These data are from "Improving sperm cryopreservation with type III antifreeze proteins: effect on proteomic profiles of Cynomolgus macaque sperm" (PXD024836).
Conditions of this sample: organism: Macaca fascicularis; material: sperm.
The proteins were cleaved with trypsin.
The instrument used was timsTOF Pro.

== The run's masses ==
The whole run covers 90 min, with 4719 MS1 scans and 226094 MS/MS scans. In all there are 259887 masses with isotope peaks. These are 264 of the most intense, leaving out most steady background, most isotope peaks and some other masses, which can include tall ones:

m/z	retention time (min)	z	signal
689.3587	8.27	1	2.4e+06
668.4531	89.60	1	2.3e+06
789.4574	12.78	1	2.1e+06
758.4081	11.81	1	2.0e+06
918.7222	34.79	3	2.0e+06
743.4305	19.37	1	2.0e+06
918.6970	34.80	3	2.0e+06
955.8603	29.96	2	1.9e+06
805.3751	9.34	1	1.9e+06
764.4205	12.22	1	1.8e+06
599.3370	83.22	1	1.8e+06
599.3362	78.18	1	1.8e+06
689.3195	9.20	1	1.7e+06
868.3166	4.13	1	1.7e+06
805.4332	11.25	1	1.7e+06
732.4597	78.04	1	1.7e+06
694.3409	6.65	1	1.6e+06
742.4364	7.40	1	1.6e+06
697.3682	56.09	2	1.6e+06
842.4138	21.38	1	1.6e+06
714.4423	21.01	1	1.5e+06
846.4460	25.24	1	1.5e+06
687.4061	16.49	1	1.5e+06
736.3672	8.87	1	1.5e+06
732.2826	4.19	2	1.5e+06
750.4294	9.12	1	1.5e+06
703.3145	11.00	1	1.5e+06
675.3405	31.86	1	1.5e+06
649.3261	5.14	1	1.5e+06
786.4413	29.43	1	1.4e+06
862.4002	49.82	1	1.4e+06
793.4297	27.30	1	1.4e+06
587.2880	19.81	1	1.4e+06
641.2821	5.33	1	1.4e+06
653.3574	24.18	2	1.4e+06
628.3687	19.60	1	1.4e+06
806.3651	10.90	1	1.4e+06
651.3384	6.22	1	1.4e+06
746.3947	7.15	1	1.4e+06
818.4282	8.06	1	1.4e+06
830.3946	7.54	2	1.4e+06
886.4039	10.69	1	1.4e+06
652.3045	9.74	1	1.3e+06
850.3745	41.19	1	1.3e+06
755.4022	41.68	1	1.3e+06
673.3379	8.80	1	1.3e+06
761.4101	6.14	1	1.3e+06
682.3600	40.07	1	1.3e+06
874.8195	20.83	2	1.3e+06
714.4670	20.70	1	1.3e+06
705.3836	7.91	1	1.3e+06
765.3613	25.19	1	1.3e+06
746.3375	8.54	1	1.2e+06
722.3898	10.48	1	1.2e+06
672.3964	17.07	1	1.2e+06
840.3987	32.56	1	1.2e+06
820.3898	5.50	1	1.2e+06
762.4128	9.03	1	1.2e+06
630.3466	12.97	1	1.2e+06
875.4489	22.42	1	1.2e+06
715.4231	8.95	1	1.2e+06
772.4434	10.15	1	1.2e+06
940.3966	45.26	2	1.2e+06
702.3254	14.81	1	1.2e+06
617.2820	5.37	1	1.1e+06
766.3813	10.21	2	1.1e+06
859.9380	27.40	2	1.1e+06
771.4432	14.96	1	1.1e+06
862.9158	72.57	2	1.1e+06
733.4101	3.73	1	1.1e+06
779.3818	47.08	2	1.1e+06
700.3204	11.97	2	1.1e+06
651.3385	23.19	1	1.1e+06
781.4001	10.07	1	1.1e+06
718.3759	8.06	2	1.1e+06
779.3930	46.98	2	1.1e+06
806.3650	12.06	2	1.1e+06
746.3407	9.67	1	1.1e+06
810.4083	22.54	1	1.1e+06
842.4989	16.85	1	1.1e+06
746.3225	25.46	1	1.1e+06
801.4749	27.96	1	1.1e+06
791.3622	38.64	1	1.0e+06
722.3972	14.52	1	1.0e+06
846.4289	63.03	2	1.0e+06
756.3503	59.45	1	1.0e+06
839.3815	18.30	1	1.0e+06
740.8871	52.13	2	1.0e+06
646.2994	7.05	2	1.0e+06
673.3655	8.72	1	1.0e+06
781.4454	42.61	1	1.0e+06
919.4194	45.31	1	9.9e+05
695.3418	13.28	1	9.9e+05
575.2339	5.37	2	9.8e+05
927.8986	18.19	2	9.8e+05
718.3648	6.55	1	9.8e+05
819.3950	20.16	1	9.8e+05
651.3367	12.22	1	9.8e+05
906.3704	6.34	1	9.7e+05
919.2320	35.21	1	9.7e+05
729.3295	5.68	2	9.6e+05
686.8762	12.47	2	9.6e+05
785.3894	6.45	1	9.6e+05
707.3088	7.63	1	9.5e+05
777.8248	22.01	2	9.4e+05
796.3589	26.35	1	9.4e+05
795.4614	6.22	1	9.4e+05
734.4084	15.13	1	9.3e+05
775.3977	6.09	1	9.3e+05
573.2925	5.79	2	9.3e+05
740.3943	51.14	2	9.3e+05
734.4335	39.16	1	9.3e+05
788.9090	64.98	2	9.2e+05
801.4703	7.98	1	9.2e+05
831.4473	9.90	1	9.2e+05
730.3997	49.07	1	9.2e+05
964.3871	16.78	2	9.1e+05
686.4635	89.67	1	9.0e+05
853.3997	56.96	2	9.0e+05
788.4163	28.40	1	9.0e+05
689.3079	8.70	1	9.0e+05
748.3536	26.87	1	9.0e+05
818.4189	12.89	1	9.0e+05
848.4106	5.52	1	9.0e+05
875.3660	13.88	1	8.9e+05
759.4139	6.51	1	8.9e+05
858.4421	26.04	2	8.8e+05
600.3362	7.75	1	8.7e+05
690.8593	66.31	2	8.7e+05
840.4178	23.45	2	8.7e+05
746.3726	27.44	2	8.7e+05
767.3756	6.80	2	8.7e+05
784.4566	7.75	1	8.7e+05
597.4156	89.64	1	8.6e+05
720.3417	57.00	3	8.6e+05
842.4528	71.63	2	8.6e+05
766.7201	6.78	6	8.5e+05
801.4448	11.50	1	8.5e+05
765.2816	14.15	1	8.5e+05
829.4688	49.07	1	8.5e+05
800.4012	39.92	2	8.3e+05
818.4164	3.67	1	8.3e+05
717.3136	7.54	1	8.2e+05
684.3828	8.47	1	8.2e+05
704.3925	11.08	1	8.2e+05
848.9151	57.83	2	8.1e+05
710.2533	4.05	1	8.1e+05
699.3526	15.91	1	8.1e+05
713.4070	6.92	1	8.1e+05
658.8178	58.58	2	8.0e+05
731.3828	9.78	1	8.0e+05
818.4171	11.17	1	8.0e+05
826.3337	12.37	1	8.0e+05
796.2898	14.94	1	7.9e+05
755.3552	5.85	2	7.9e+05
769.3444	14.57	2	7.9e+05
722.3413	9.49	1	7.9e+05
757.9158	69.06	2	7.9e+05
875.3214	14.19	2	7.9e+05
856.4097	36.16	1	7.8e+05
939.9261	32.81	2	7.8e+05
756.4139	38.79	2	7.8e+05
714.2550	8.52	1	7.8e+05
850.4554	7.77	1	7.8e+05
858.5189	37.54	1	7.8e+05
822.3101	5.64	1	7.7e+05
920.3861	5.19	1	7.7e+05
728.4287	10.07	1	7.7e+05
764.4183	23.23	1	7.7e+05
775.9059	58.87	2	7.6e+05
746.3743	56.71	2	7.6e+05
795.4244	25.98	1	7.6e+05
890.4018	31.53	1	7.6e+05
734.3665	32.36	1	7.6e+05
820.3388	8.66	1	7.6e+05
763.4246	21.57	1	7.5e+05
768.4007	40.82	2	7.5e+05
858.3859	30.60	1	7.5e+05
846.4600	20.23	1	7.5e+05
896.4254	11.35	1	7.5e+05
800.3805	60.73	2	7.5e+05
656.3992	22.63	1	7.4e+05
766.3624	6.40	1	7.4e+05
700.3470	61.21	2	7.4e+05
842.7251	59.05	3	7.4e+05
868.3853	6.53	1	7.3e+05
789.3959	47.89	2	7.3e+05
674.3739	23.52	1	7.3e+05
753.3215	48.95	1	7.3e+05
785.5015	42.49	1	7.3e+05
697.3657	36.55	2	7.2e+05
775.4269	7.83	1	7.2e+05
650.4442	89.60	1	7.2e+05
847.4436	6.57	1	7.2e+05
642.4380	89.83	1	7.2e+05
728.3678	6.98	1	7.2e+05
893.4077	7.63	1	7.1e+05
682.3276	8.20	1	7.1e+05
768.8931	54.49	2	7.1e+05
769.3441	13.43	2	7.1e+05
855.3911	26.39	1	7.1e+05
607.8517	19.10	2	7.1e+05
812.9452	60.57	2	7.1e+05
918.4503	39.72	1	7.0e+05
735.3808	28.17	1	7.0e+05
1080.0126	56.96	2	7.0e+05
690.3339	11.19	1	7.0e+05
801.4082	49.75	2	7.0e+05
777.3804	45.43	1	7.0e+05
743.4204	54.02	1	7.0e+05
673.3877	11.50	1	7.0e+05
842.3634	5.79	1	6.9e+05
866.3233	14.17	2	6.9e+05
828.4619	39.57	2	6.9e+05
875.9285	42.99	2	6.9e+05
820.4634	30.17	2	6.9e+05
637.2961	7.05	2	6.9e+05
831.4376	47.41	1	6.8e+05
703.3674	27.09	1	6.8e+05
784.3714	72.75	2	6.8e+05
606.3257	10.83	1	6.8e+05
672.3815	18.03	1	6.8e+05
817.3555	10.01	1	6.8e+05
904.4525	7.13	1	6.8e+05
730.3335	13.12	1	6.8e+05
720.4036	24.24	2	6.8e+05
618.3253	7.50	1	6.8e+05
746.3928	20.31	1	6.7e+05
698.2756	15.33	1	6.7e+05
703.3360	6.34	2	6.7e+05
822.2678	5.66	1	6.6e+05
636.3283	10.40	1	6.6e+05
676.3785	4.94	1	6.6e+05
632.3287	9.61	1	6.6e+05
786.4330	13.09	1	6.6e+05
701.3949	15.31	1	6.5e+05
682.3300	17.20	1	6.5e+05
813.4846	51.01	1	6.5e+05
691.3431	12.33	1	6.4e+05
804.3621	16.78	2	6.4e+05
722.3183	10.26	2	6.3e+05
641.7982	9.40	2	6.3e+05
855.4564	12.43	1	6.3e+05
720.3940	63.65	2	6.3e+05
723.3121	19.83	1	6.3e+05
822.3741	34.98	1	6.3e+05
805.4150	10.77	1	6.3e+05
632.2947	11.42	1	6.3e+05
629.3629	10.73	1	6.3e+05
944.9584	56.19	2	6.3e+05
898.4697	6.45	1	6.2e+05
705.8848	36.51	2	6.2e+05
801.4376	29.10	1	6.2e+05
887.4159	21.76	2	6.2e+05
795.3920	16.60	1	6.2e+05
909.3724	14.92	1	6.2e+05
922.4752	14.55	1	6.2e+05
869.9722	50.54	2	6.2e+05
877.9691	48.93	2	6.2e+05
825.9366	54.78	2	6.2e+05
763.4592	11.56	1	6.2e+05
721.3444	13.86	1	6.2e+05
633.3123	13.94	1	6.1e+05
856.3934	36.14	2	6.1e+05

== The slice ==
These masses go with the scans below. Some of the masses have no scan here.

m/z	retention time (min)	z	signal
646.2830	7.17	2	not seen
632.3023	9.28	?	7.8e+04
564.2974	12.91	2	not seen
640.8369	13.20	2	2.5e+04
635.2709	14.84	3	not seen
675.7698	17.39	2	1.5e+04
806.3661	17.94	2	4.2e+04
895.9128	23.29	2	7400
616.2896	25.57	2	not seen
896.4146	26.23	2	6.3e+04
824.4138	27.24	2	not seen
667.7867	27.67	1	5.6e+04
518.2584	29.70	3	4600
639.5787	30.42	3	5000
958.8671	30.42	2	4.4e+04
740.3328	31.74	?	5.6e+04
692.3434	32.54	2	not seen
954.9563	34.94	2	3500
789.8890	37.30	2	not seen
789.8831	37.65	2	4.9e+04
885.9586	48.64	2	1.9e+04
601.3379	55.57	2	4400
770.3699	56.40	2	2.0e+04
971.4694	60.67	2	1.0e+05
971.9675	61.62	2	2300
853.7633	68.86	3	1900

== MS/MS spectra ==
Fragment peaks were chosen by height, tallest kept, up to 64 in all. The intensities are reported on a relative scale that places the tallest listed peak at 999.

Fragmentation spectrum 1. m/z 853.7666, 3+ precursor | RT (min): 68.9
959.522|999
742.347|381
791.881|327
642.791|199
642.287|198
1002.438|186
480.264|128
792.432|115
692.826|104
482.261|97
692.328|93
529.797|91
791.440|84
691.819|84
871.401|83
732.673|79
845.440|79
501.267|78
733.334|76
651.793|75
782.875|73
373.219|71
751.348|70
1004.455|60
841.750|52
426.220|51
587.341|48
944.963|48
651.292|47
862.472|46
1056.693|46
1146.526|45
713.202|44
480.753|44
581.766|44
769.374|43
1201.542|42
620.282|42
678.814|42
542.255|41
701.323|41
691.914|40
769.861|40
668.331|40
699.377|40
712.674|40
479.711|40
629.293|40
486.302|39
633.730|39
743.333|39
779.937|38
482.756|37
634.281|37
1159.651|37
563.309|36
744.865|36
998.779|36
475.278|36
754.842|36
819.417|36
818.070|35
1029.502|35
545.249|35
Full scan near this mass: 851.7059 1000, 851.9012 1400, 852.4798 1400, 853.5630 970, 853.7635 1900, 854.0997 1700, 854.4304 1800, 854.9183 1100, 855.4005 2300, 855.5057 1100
Identified fragments: 373.219 is y(3); 486.302 is y(4); 587.341 is y(5); 791.440 is y(7); 862.472 is y(8); 959.522 is y(9); 480.264 is y(9)++; 529.797 is y(10)++; 1159.651 is y(11); 871.401 is b(7); 1002.438 is b(8); 651.292 is b(11)++; 751.348 is b(13)++; 845.440 is y(8)-NH3; 642.287 is b(11)-H2O++; 642.791 is b(11)-NH3++; 691.819 is b(12)-H2O++; 692.328 is b(12)-NH3++; 742.347 is b(13)-H2O++; 791.881 is b(14)-H2O++; 651.793 is b(11)++ isotope; 692.826 is b(12)-NH3++ isotope
Ranked matches:
1) N[Deamidated]TQRPSWMPTTVTVPAGFTLPTR: 0.85
2) NTQ[Deamidated]RPSWMPTTVTVPAGFTLPTR: 0.10

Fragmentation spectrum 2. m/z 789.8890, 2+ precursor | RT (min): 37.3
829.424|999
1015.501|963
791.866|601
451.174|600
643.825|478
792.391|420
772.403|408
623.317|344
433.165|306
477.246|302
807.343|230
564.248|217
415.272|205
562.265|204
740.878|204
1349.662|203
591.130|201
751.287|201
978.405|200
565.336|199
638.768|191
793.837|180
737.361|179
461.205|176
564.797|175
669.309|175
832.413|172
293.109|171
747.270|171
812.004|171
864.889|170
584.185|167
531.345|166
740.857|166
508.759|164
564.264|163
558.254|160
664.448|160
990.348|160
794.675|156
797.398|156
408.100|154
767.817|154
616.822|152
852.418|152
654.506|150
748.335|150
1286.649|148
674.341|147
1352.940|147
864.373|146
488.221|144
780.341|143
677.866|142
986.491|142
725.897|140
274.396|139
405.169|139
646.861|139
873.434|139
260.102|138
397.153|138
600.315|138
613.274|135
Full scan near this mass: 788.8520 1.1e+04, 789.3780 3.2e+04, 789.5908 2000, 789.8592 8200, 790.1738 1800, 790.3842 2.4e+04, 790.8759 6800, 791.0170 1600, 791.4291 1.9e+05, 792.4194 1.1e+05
Identified fragments: 562.265 is y(4); 772.403 is y(6); 829.424 is y(7); 1015.501 is y(8); 564.797 is y(9)++; 600.315 is y(10)++; 1286.649 is y(11); 643.825 is y(11)++; 293.109 is b(2); 451.174 is b(4); 564.264 is b(5); 433.165 is b(4)-H2O
Ranked matches:
1) YESAIWGPLHYSR: 0.90

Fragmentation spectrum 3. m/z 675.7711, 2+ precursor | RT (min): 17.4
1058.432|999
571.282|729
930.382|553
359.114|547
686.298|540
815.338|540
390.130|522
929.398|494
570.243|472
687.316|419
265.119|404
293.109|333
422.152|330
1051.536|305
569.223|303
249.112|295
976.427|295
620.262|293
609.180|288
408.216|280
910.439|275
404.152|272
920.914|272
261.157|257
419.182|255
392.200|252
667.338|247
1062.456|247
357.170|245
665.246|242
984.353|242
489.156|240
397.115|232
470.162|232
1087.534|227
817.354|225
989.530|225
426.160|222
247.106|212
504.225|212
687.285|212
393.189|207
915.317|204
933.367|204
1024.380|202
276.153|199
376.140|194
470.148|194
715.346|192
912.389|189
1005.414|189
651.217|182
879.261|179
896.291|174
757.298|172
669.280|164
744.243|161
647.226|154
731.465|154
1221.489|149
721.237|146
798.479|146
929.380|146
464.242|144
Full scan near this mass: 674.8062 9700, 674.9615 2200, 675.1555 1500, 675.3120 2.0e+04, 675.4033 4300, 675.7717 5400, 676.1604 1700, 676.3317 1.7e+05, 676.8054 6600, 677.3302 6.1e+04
Identified fragments: 261.157 is y(2); 408.216 is y(3); 571.282 is y(4); 686.298 is y(5); 815.338 is y(6); 929.398 is y(7); 1058.432 is y(8); 1221.489 is y(9); 293.109 is b(2); 422.152 is b(3); 665.246 is b(5); 669.280 is y(5)-NH3; 912.389 is y(7)-NH3; 404.152 is b(3)-H2O; 647.226 is b(5)-H2O; 265.119 is a(2); 359.114 is NED internal; 426.160 is DYF internal
Ranked matches:
1) EYENEDYFNK: 0.99

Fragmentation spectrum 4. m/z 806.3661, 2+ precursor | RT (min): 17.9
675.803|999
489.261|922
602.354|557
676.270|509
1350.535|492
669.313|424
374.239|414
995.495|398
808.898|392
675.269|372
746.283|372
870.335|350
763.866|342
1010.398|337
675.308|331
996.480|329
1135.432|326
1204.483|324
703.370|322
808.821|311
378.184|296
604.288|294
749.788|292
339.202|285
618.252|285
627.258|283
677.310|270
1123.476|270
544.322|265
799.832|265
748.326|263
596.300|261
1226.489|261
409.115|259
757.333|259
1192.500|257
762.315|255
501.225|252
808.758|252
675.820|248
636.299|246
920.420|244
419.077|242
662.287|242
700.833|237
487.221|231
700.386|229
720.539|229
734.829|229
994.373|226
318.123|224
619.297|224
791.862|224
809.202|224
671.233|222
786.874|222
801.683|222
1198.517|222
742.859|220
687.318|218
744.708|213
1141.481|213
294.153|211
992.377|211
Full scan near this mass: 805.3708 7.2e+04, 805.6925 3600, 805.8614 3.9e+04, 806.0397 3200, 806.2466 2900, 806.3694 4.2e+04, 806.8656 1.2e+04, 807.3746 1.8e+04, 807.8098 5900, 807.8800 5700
Identified fragments: none made
Ranked matches: no reliable match

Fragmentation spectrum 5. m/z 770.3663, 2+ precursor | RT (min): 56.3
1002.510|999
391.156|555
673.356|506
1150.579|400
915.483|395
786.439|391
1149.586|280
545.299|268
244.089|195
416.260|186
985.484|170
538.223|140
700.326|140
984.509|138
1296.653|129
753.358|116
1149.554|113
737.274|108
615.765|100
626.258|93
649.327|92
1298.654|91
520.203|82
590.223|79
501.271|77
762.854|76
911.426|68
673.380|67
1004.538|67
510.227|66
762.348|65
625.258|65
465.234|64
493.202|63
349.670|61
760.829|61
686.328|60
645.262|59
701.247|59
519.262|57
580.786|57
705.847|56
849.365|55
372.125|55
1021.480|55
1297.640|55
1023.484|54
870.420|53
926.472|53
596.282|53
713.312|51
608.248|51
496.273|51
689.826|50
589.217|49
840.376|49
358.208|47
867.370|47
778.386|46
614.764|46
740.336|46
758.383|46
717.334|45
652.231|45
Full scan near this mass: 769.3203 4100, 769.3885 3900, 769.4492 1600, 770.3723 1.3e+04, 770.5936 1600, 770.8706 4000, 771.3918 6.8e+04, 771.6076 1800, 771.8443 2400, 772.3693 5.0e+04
Identified fragments: 416.260 is y(3); 545.299 is y(4); 673.356 is y(5); 786.439 is y(6); 915.483 is y(7); 1002.510 is y(8); 1149.586 is y(9); 1296.653 is y(10); 244.089 is b(2); 391.156 is b(3); 538.223 is b(4); 625.258 is b(5); 867.370 is b(7); 984.509 is y(8)-H2O; 985.484 is y(8)-NH3; 737.274 is b(6)-NH3; 849.365 is b(7)-H2O; 510.227 is a(4)
Ranked matches:
1) DQFFSELQEIQR: 0.99

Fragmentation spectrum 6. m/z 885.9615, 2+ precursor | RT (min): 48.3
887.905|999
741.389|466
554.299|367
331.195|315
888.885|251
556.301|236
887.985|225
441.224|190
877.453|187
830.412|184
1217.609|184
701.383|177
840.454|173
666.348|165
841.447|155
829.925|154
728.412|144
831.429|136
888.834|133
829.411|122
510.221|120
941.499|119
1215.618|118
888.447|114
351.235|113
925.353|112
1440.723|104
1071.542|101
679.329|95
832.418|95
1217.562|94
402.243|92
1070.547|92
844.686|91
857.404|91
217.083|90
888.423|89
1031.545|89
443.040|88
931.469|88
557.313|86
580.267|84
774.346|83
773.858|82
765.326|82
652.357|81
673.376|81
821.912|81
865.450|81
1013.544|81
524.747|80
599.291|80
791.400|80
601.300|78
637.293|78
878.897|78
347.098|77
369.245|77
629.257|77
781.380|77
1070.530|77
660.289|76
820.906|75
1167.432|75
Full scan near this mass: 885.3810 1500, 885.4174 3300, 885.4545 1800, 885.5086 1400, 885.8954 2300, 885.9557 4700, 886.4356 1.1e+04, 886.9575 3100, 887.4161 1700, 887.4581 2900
Identified fragments: 331.195 is y(3); 556.301 is y(6); 741.389 is y(8); 840.454 is y(9); 941.499 is y(10); 1070.547 is y(11); 1217.609 is y(12); 829.411 is y(16)++; 441.224 is b(4); 701.383 is b(6); 830.412 is b(7); 931.469 is b(8); 1215.618 is b(11); 1440.723 is b(14); 666.348 is y(7)-H2O; 820.906 is y(16)-NH3++; 877.453 is parent-NH3++; 1071.542 is y(11) isotope
Ranked matches:
1) LPETLFETVGQGPAPSK: 0.99

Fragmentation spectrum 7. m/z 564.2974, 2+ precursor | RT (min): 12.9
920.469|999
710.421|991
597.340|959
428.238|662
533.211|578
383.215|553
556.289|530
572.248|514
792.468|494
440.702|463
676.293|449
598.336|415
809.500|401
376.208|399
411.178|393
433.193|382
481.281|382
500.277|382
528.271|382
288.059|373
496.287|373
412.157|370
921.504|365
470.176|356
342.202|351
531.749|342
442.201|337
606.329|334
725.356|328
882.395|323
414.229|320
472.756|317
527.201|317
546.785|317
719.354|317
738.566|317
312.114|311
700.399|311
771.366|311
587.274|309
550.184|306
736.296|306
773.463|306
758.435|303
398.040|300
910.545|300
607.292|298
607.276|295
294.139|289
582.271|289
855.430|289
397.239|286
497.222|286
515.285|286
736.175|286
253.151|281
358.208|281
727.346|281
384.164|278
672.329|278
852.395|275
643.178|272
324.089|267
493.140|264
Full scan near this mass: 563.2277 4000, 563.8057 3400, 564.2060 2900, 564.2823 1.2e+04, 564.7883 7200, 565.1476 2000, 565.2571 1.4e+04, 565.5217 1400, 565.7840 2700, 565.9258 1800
Identified fragments: 383.215 is y(3); 597.340 is y(5); 710.421 is y(6); 809.500 is y(7); 910.545 is y(8); 792.468 is y(7)-NH3
Ranked matches:
1) GC[Carbamidomethyl]TVLTIAHR: 0.99

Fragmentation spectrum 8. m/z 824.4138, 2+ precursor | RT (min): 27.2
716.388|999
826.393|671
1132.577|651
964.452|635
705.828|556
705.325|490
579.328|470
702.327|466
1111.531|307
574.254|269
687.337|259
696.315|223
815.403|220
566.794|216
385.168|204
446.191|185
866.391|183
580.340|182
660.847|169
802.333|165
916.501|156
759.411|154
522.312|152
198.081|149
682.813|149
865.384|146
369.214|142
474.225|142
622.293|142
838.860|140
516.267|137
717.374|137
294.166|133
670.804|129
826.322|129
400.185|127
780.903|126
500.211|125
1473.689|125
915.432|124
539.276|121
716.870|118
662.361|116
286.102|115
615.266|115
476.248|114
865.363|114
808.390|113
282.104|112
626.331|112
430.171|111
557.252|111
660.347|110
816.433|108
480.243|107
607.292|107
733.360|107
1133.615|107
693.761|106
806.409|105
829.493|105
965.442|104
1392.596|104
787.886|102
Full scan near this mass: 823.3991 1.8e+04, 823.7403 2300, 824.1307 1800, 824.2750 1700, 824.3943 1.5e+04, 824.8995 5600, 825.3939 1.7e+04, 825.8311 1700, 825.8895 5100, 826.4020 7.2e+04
Identified fragments: 522.312 is y(4); 579.328 is y(5); 716.388 is y(6); 916.501 is y(8); 1132.577 is y(10); 566.794 is y(10)++; 780.903 is y(14)++; 516.267 is b(5); 294.166 is y(2)-H2O; 815.403 is parent-H2O++
Ranked matches:
1) SELSVSESIHGPLHR: 0.99

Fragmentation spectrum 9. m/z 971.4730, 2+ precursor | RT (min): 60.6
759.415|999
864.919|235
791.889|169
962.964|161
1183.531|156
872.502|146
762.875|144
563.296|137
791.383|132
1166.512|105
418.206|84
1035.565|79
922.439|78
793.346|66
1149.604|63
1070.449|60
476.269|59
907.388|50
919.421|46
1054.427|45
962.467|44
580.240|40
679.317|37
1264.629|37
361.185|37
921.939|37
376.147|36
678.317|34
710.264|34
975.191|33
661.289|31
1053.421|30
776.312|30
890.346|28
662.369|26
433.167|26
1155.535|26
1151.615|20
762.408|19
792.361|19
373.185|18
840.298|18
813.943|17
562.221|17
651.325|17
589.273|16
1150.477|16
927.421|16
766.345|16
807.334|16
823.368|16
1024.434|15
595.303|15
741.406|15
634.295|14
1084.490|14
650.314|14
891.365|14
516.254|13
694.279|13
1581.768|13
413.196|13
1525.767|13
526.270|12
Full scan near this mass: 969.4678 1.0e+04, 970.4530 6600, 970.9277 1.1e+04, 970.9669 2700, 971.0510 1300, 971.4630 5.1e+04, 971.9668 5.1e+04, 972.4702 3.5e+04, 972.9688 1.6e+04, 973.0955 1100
Identified fragments: 476.269 is y(4); 563.296 is y(5); 662.369 is y(6); 759.415 is y(7); 872.502 is y(8); 1035.565 is y(9); 1149.604 is y(10); 1264.629 is y(11); 762.875 is y(13)++; 1581.768 is y(14); 791.383 is y(14)++; 864.919 is y(15)++; 921.939 is y(16)++; 361.185 is b(3); 418.206 is b(4); 678.317 is b(6); 793.346 is b(7); 907.388 is b(8); 1070.449 is b(9); 1183.531 is b(10); 741.406 is y(7)-H2O; 661.289 is b(6)-NH3; 776.312 is b(7)-NH3; 1053.421 is b(9)-NH3; 1166.512 is b(10)-NH3; 1155.535 is a(10); 962.467 is parent-H2O++; 962.964 is parent-NH3++; 376.147 is PYD internal; 433.167 is GPYD internal; 791.889 is y(14)++ isotope; 922.439 is y(16)++ isotope
Ranked matches:
1) VNFGPYDNYIPVSELSK: 0.99

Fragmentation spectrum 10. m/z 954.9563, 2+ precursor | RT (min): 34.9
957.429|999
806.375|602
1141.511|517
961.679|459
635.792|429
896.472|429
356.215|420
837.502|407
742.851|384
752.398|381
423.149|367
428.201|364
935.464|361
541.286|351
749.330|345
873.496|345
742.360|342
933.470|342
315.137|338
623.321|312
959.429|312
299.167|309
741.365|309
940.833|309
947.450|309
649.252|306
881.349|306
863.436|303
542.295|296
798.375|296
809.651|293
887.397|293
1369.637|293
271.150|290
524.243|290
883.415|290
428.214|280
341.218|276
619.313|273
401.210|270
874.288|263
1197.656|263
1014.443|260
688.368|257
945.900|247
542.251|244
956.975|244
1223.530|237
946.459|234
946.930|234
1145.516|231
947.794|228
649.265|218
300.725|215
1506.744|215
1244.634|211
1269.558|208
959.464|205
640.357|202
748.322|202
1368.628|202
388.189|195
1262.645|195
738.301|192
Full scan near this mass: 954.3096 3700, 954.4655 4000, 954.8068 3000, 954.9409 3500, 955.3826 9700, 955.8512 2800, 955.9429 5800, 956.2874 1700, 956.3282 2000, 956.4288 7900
Identified fragments: 649.265 is y(5); 748.322 is y(6); 1141.511 is y(9); 1269.558 is y(10); 1368.628 is y(11); 741.365 is y(12)++; 299.167 is b(3); 428.214 is b(4); 541.286 is b(5); 640.357 is b(6); 896.472 is b(8); 946.459 is parent-NH3++; 1369.637 is y(11) isotope
Ranked matches:
1) GQIELVQQQHVEDEEK: 0.99

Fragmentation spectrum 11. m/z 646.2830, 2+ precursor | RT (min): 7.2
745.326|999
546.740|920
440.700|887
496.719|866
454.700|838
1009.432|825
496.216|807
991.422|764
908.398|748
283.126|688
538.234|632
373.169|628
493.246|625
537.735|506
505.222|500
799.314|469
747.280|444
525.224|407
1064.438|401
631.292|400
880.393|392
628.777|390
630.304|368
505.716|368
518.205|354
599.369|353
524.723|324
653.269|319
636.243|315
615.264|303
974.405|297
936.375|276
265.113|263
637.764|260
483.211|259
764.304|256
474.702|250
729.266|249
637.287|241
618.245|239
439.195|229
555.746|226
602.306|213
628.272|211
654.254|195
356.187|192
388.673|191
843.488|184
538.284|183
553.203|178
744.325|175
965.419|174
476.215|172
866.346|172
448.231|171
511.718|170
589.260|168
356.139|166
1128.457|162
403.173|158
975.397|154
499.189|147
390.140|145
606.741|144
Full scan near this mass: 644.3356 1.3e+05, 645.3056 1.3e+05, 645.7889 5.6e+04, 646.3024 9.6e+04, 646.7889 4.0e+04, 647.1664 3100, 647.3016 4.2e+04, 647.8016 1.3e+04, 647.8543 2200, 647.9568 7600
Identified fragments: 283.126 is y(2); 799.314 is y(6); 936.375 is y(7); 1064.438 is y(8); 589.260 is y(9)++; 356.187 is b(3); 493.246 is b(4); 630.304 is b(5); 745.326 is b(6); 373.169 is b(6)++; 908.398 is b(7); 454.700 is b(7)++; 1009.432 is b(8); 505.222 is b(8)++; 555.746 is b(9)++; 265.113 is y(2)-H2O; 476.215 is b(4)-NH3; 991.422 is b(8)-H2O; 496.216 is b(8)-H2O++; 546.740 is b(9)-H2O++; 602.306 is a(5); 880.393 is a(7); 637.764 is parent-NH3++; 518.205 is QHHD internal; 496.719 is b(8)-H2O++ isotope
Ranked matches:
1) NLQHHDYTTY: 0.99

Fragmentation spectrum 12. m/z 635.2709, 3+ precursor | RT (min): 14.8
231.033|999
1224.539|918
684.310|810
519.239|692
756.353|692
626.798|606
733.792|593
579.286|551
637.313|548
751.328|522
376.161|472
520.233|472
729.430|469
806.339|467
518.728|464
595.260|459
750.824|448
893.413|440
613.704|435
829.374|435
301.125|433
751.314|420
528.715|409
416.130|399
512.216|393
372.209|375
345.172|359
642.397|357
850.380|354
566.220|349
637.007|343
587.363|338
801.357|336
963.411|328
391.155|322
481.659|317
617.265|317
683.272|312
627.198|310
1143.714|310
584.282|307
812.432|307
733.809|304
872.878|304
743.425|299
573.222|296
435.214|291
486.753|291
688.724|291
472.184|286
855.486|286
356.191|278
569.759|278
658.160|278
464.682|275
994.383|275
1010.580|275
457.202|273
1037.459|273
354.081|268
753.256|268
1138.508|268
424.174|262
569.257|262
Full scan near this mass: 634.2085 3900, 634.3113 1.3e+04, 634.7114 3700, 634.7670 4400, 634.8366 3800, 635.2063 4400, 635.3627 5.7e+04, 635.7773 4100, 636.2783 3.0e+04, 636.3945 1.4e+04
Identified fragments: 684.310 is y(6); 518.728 is y(10)++; 569.257 is y(11)++; 1224.539 is y(12); 750.824 is y(14)++; 994.383 is b(10)-H2O; 566.220 is b(11)-H2O++; 683.272 is b(13)-H2O++; 733.809 is b(14)-H2O++; 569.759 is y(11)++ isotope; 751.328 is y(14)++ isotope
Ranked matches:
1) C[Carbamidomethyl]SGVEFSTSGHAYTDTGK: 0.80

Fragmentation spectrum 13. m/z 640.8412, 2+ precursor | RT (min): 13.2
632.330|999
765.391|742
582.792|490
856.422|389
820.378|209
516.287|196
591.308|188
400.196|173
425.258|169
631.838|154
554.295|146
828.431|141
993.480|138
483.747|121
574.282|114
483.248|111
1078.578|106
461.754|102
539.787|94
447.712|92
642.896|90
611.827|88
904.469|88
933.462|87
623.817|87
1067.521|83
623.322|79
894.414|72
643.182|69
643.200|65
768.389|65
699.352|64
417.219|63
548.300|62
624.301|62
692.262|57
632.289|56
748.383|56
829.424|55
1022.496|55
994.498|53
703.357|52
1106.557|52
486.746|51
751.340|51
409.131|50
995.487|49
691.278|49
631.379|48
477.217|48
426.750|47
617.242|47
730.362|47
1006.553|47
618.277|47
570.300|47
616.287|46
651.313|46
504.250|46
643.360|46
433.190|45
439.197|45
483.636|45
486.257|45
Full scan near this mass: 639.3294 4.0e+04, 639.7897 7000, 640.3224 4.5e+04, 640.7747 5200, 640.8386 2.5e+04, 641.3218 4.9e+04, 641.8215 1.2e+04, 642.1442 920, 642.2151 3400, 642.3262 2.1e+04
Identified fragments: 425.258 is y(3); 554.295 is y(4); 765.391 is y(6); 591.308 is y(9)++; 516.287 is b(4); 856.422 is b(7); 993.480 is b(8); 1106.557 is b(9); 651.313 is y(5)-NH3; 904.469 is y(7)-NH3; 1067.521 is y(8)-NH3; 582.792 is y(9)-NH3++; 828.431 is a(7); 631.838 is parent-H2O++; 632.330 is parent-NH3++; 417.219 is PYR internal
Ranked matches:
1) VPYRPNEHLR: 0.99

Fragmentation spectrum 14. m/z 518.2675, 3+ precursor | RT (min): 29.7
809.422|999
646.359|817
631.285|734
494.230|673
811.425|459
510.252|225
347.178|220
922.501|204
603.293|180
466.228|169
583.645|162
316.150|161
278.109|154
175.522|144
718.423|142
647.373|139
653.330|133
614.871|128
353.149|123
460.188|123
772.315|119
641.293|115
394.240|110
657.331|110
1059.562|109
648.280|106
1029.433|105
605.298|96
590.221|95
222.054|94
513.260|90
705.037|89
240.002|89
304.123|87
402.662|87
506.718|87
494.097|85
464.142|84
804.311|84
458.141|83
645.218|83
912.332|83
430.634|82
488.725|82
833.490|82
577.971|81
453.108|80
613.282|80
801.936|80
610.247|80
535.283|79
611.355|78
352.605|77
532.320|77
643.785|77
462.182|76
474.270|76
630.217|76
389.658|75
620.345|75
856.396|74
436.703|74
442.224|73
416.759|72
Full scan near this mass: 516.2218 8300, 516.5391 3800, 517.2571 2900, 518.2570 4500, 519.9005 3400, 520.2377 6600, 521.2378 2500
Identified fragments: 532.320 is y(4); 646.359 is y(5); 809.422 is y(6); 922.501 is y(7); 1059.562 is y(8); 494.230 is b(4); 631.285 is b(5); 316.150 is b(5)++; 347.178 is b(3)-H2O; 613.282 is b(5)-H2O; 603.293 is a(5); 278.109 is YN internal
Ranked matches:
1) HLNEHLYNMIIR: 0.90

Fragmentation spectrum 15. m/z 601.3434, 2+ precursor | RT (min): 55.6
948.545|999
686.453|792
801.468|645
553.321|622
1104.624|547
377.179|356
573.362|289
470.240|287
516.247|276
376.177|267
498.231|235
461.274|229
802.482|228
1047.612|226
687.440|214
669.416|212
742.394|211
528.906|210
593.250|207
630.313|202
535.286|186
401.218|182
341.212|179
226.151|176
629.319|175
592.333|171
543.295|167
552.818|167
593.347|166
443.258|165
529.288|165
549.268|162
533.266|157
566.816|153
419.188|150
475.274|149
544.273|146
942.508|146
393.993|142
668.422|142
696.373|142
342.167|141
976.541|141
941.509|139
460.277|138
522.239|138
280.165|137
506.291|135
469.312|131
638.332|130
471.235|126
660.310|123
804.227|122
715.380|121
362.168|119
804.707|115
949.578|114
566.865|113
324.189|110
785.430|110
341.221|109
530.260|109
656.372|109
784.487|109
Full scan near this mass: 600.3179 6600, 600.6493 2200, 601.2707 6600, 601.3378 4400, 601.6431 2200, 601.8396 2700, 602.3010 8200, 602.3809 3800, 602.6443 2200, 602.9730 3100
Identified fragments: 460.277 is y(4); 573.362 is y(5); 686.453 is y(6); 801.468 is y(7); 948.545 is y(8); 1047.612 is y(9); 1104.624 is y(10); 552.818 is y(10)++; 401.218 is b(4); 516.247 is b(5); 629.319 is b(6); 742.394 is b(7); 443.258 is y(4)-NH3; 669.416 is y(6)-NH3; 498.231 is b(5)-H2O; 226.151 is a(3); 592.333 is parent-H2O++; 362.168 is VFD internal; 419.188 is GVFD internal; 469.312 is LINK internal
Ranked matches:
1) PGVFDLINKAK: 0.99

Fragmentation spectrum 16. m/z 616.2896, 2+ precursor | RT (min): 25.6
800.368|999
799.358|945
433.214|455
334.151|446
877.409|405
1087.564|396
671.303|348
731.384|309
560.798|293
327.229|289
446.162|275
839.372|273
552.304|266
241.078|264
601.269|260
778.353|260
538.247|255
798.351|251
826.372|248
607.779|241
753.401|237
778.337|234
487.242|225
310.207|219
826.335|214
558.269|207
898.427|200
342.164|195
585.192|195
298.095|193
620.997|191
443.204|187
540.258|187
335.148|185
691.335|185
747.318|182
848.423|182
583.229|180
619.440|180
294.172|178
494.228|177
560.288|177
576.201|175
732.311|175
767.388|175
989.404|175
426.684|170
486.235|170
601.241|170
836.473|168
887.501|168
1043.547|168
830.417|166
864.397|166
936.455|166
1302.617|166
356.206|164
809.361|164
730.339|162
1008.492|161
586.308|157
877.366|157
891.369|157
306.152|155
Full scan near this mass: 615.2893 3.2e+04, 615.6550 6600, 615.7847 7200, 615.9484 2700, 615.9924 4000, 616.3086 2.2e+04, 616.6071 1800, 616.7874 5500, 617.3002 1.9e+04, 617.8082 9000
Identified fragments: 671.303 is y(5); 799.358 is y(6); 898.427 is y(7); 334.151 is b(3); 433.214 is b(4); 747.318 is b(7); 877.366 is b(8)-NH3; 306.152 is a(3); 607.779 is parent-NH3++
Ranked matches:
1) VN[Ammonia-loss]HVQADFYR: 0.40

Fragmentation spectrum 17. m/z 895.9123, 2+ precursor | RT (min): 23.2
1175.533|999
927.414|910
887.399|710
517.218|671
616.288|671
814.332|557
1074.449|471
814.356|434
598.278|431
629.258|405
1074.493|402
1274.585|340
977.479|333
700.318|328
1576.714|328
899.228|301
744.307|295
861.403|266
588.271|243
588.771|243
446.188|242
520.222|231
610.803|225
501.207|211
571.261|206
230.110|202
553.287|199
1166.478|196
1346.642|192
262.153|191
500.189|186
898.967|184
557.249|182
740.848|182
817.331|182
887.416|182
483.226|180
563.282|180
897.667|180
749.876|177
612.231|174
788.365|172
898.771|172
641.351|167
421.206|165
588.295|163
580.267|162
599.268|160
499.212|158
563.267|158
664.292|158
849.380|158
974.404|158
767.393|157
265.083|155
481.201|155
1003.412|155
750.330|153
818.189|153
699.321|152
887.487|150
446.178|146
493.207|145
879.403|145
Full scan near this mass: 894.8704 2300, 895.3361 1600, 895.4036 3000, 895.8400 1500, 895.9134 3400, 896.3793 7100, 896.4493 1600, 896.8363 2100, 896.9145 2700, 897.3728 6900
Identified fragments: 262.153 is y(2); 629.258 is y(5); 814.332 is y(7); 927.414 is y(8); 1074.493 is y(9); 1175.533 is y(10); 588.271 is y(10)++; 1274.585 is y(11); 788.365 is y(14)++; 446.188 is b(4); 517.218 is b(5); 616.288 is b(6); 977.479 is b(9); 612.231 is y(5)-NH3; 499.212 is b(5)-H2O; 500.189 is b(5)-NH3; 598.278 is b(6)-H2O; 599.268 is b(6)-NH3; 699.321 is b(7)-H2O; 700.318 is b(7)-NH3; 588.295 is a(6); 887.399 is parent-NH3++; 230.110 is QT internal; 588.771 is y(10)++ isotope
Ranked matches:
1) SQTEAVTFLANHDDSR: 0.95

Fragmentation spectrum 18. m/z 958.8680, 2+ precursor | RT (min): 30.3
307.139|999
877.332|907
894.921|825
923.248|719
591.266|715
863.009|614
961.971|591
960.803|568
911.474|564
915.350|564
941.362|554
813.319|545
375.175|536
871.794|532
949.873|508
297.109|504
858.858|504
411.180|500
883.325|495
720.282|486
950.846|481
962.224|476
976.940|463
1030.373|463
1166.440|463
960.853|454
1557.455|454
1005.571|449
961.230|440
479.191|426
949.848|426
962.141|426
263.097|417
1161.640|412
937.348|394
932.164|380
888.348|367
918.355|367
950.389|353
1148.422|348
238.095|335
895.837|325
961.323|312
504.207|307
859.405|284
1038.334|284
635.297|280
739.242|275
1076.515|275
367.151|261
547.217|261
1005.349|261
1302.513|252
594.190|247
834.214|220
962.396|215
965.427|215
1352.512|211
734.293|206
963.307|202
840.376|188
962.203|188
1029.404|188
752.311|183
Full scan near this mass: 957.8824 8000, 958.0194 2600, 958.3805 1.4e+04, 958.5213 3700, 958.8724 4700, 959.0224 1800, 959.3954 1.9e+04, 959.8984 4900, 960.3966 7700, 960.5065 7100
Identified fragments: 307.139 is y(2); 591.266 is y(4); 1352.512 is y(9); 720.282 is y(10)++; 877.332 is y(13)++; 888.348 is b(7); 1166.440 is b(9); 547.217 is b(5)-H2O; 1148.422 is b(9)-H2O; 949.873 is parent-H2O++
Ranked matches:
1) YEGQSWHDYC[Carbamidomethyl]FHC[Carbamidomethyl]K: 0.99

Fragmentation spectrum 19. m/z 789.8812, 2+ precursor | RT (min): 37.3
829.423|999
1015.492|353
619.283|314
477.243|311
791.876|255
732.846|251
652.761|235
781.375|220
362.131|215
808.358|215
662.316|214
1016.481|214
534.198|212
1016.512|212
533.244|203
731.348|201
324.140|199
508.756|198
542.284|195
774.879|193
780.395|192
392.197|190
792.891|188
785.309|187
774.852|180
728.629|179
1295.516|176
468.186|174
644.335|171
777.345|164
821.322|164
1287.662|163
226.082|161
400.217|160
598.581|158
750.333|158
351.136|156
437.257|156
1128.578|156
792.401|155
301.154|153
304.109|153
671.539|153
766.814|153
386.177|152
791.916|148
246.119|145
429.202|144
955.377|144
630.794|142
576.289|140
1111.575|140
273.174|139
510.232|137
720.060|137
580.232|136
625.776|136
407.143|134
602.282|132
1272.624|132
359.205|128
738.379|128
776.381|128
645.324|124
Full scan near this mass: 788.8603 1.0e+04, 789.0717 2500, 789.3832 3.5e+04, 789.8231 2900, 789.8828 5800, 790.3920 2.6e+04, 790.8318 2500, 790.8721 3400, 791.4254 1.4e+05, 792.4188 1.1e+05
Identified fragments: 829.423 is y(7); 1015.492 is y(8); 1128.578 is y(9); 750.333 is b(6); 1111.575 is y(9)-NH3; 362.131 is b(3)-H2O; 781.375 is parent-NH3++
Ranked matches:
1) YESAIWGPLHYSR: 0.30

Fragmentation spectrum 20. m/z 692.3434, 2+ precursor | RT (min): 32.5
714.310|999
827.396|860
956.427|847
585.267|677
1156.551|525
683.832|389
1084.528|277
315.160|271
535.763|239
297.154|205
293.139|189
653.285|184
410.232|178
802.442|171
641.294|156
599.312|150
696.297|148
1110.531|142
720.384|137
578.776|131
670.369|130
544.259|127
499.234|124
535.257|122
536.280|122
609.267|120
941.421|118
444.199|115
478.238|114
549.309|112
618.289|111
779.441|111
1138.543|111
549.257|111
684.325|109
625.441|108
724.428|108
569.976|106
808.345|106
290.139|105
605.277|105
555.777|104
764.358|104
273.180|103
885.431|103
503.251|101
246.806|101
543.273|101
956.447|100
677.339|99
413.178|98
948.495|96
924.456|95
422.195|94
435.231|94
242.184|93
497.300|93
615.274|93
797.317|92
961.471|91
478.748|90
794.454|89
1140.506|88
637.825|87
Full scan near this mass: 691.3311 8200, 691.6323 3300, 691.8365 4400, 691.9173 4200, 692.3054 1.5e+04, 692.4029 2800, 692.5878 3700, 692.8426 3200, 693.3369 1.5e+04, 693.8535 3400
Identified fragments: 290.139 is y(2); 585.267 is y(5); 714.310 is y(6); 827.396 is y(7); 956.447 is y(8); 535.257 is y(9)++; 1156.551 is y(10); 578.776 is y(10)++; 315.160 is b(3); 670.369 is b(6); 605.277 is b(11)++; 696.297 is y(6)-H2O; 1138.543 is y(10)-H2O; 297.154 is b(3)-H2O; 410.232 is b(4)-H2O; 503.251 is b(9)-H2O++; 683.832 is parent-NH3++
Ranked matches:
1) LNSLELESHADR: 0.99

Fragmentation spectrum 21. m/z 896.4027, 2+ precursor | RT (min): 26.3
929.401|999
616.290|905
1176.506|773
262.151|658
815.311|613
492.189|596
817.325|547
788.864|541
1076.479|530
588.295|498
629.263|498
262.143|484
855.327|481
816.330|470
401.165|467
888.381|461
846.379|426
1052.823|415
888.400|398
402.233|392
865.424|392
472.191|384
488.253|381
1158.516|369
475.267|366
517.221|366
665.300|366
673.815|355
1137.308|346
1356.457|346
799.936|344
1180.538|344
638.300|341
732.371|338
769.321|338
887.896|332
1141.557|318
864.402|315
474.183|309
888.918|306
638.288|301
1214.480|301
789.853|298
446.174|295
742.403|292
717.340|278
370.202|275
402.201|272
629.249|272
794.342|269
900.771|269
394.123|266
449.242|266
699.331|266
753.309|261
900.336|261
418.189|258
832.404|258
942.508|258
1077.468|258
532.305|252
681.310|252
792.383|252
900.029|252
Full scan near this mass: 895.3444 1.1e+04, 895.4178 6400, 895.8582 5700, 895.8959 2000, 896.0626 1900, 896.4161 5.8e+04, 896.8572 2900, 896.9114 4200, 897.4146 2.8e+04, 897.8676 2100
Against scan 17, the neutral mass is about 0.98 Da heavier. The peaks in common include that scan's b(5), b(6), y(2) and y(5). Shifted by that mass, divided by the ion's charge: that scan's y(10) to 1176.506, y(14)++ to 788.864.
Identified fragments: 262.151 is y(2); 629.263 is y(5); 1176.506 is y(10); 638.300 is y(11)++; 673.815 is y(12)++; 788.864 is y(14)++; 517.221 is b(5); 616.290 is b(6); 717.340 is b(7); 864.402 is b(8); 1158.516 is y(10)-H2O; 665.300 is y(12)-NH3++; 699.331 is b(7)-H2O; 588.295 is a(6); 887.896 is parent-NH3++; 888.400 is parent-NH3++ isotope
Ranked matches:
1) SQTEAVTFLAN[Deamidated]HDDSR: 0.98

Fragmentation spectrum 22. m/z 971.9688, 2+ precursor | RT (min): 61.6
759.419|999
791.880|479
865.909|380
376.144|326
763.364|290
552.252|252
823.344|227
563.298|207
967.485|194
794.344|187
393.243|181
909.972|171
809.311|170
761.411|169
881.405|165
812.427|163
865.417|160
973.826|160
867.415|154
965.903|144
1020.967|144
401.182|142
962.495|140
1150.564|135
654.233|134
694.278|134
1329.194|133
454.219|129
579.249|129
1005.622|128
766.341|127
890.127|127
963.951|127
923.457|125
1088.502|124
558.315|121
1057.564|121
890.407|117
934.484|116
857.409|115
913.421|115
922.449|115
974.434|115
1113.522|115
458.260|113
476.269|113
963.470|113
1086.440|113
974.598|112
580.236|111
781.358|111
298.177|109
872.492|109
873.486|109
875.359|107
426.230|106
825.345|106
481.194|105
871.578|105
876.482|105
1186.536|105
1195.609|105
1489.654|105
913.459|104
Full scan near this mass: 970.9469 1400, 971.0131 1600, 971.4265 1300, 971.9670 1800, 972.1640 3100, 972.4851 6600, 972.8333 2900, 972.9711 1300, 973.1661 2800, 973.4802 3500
Against scan 9, this peptide measures about 0.99 Da heavier. Shared peaks include that scan's y(4), y(5), y(7) and y(8). Shifted by that mass, divided by the ion's charge: that scan's y(13)++ to 763.364, y(14)++ to 791.880, y(15)++ to 865.417, y(16)++ to 922.449.
Identified fragments: 476.269 is y(4); 563.298 is y(5); 759.419 is y(7); 872.492 is y(8); 763.364 is y(13)++; 791.880 is y(14)++; 865.417 is y(15)++; 922.449 is y(16)++; 458.260 is y(4)-H2O; 913.421 is y(16)-H2O++; 401.182 is b(4)-NH3; 963.470 is parent-NH3++; 654.233 is PYDN[Deamidated]Y internal
Ranked matches:
1) VNFGPYDN[Deamidated]YIPVSELSK: 0.65

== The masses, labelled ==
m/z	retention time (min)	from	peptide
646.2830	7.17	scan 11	NLQHHDYTTY
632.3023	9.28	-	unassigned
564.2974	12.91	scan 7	GC[Carbamidomethyl]TVLTIAHR
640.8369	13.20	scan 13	VPYRPNEHLR
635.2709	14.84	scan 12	C[Carbamidomethyl]SGVEFSTSGHAYTDTGK (uncertain)
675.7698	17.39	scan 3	EYENEDYFNK
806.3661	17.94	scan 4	unassigned
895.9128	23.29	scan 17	SQTEAVTFLANHDDSR
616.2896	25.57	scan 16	VN[Ammonia-loss]HVQADFYR (only a guess)
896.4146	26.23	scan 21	SQTEAVTFLAN[Deamidated]HDDSR
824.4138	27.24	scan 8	SELSVSESIHGPLHR
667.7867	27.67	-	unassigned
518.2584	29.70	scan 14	HLNEHLYNMIIR
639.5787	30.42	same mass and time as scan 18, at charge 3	YEGQSWHDYC[Carbamidomethyl]FHC[Carbamidomethyl]K
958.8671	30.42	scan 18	YEGQSWHDYC[Carbamidomethyl]FHC[Carbamidomethyl]K
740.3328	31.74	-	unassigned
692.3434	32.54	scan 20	LNSLELESHADR
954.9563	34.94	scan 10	GQIELVQQQHVEDEEK
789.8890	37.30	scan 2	YESAIWGPLHYSR
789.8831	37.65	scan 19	YESAIWGPLHYSR (only a guess)
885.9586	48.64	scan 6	LPETLFETVGQGPAPSK
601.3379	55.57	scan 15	PGVFDLINKAK
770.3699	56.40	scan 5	DQFFSELQEIQR
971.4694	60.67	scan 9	VNFGPYDNYIPVSELSK
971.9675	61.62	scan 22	VNFGPYDN[Deamidated]YIPVSELSK (uncertain)
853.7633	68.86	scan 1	N[Deamidated]TQRPSWMPTTVTVPAGFTLPTR (site uncertain)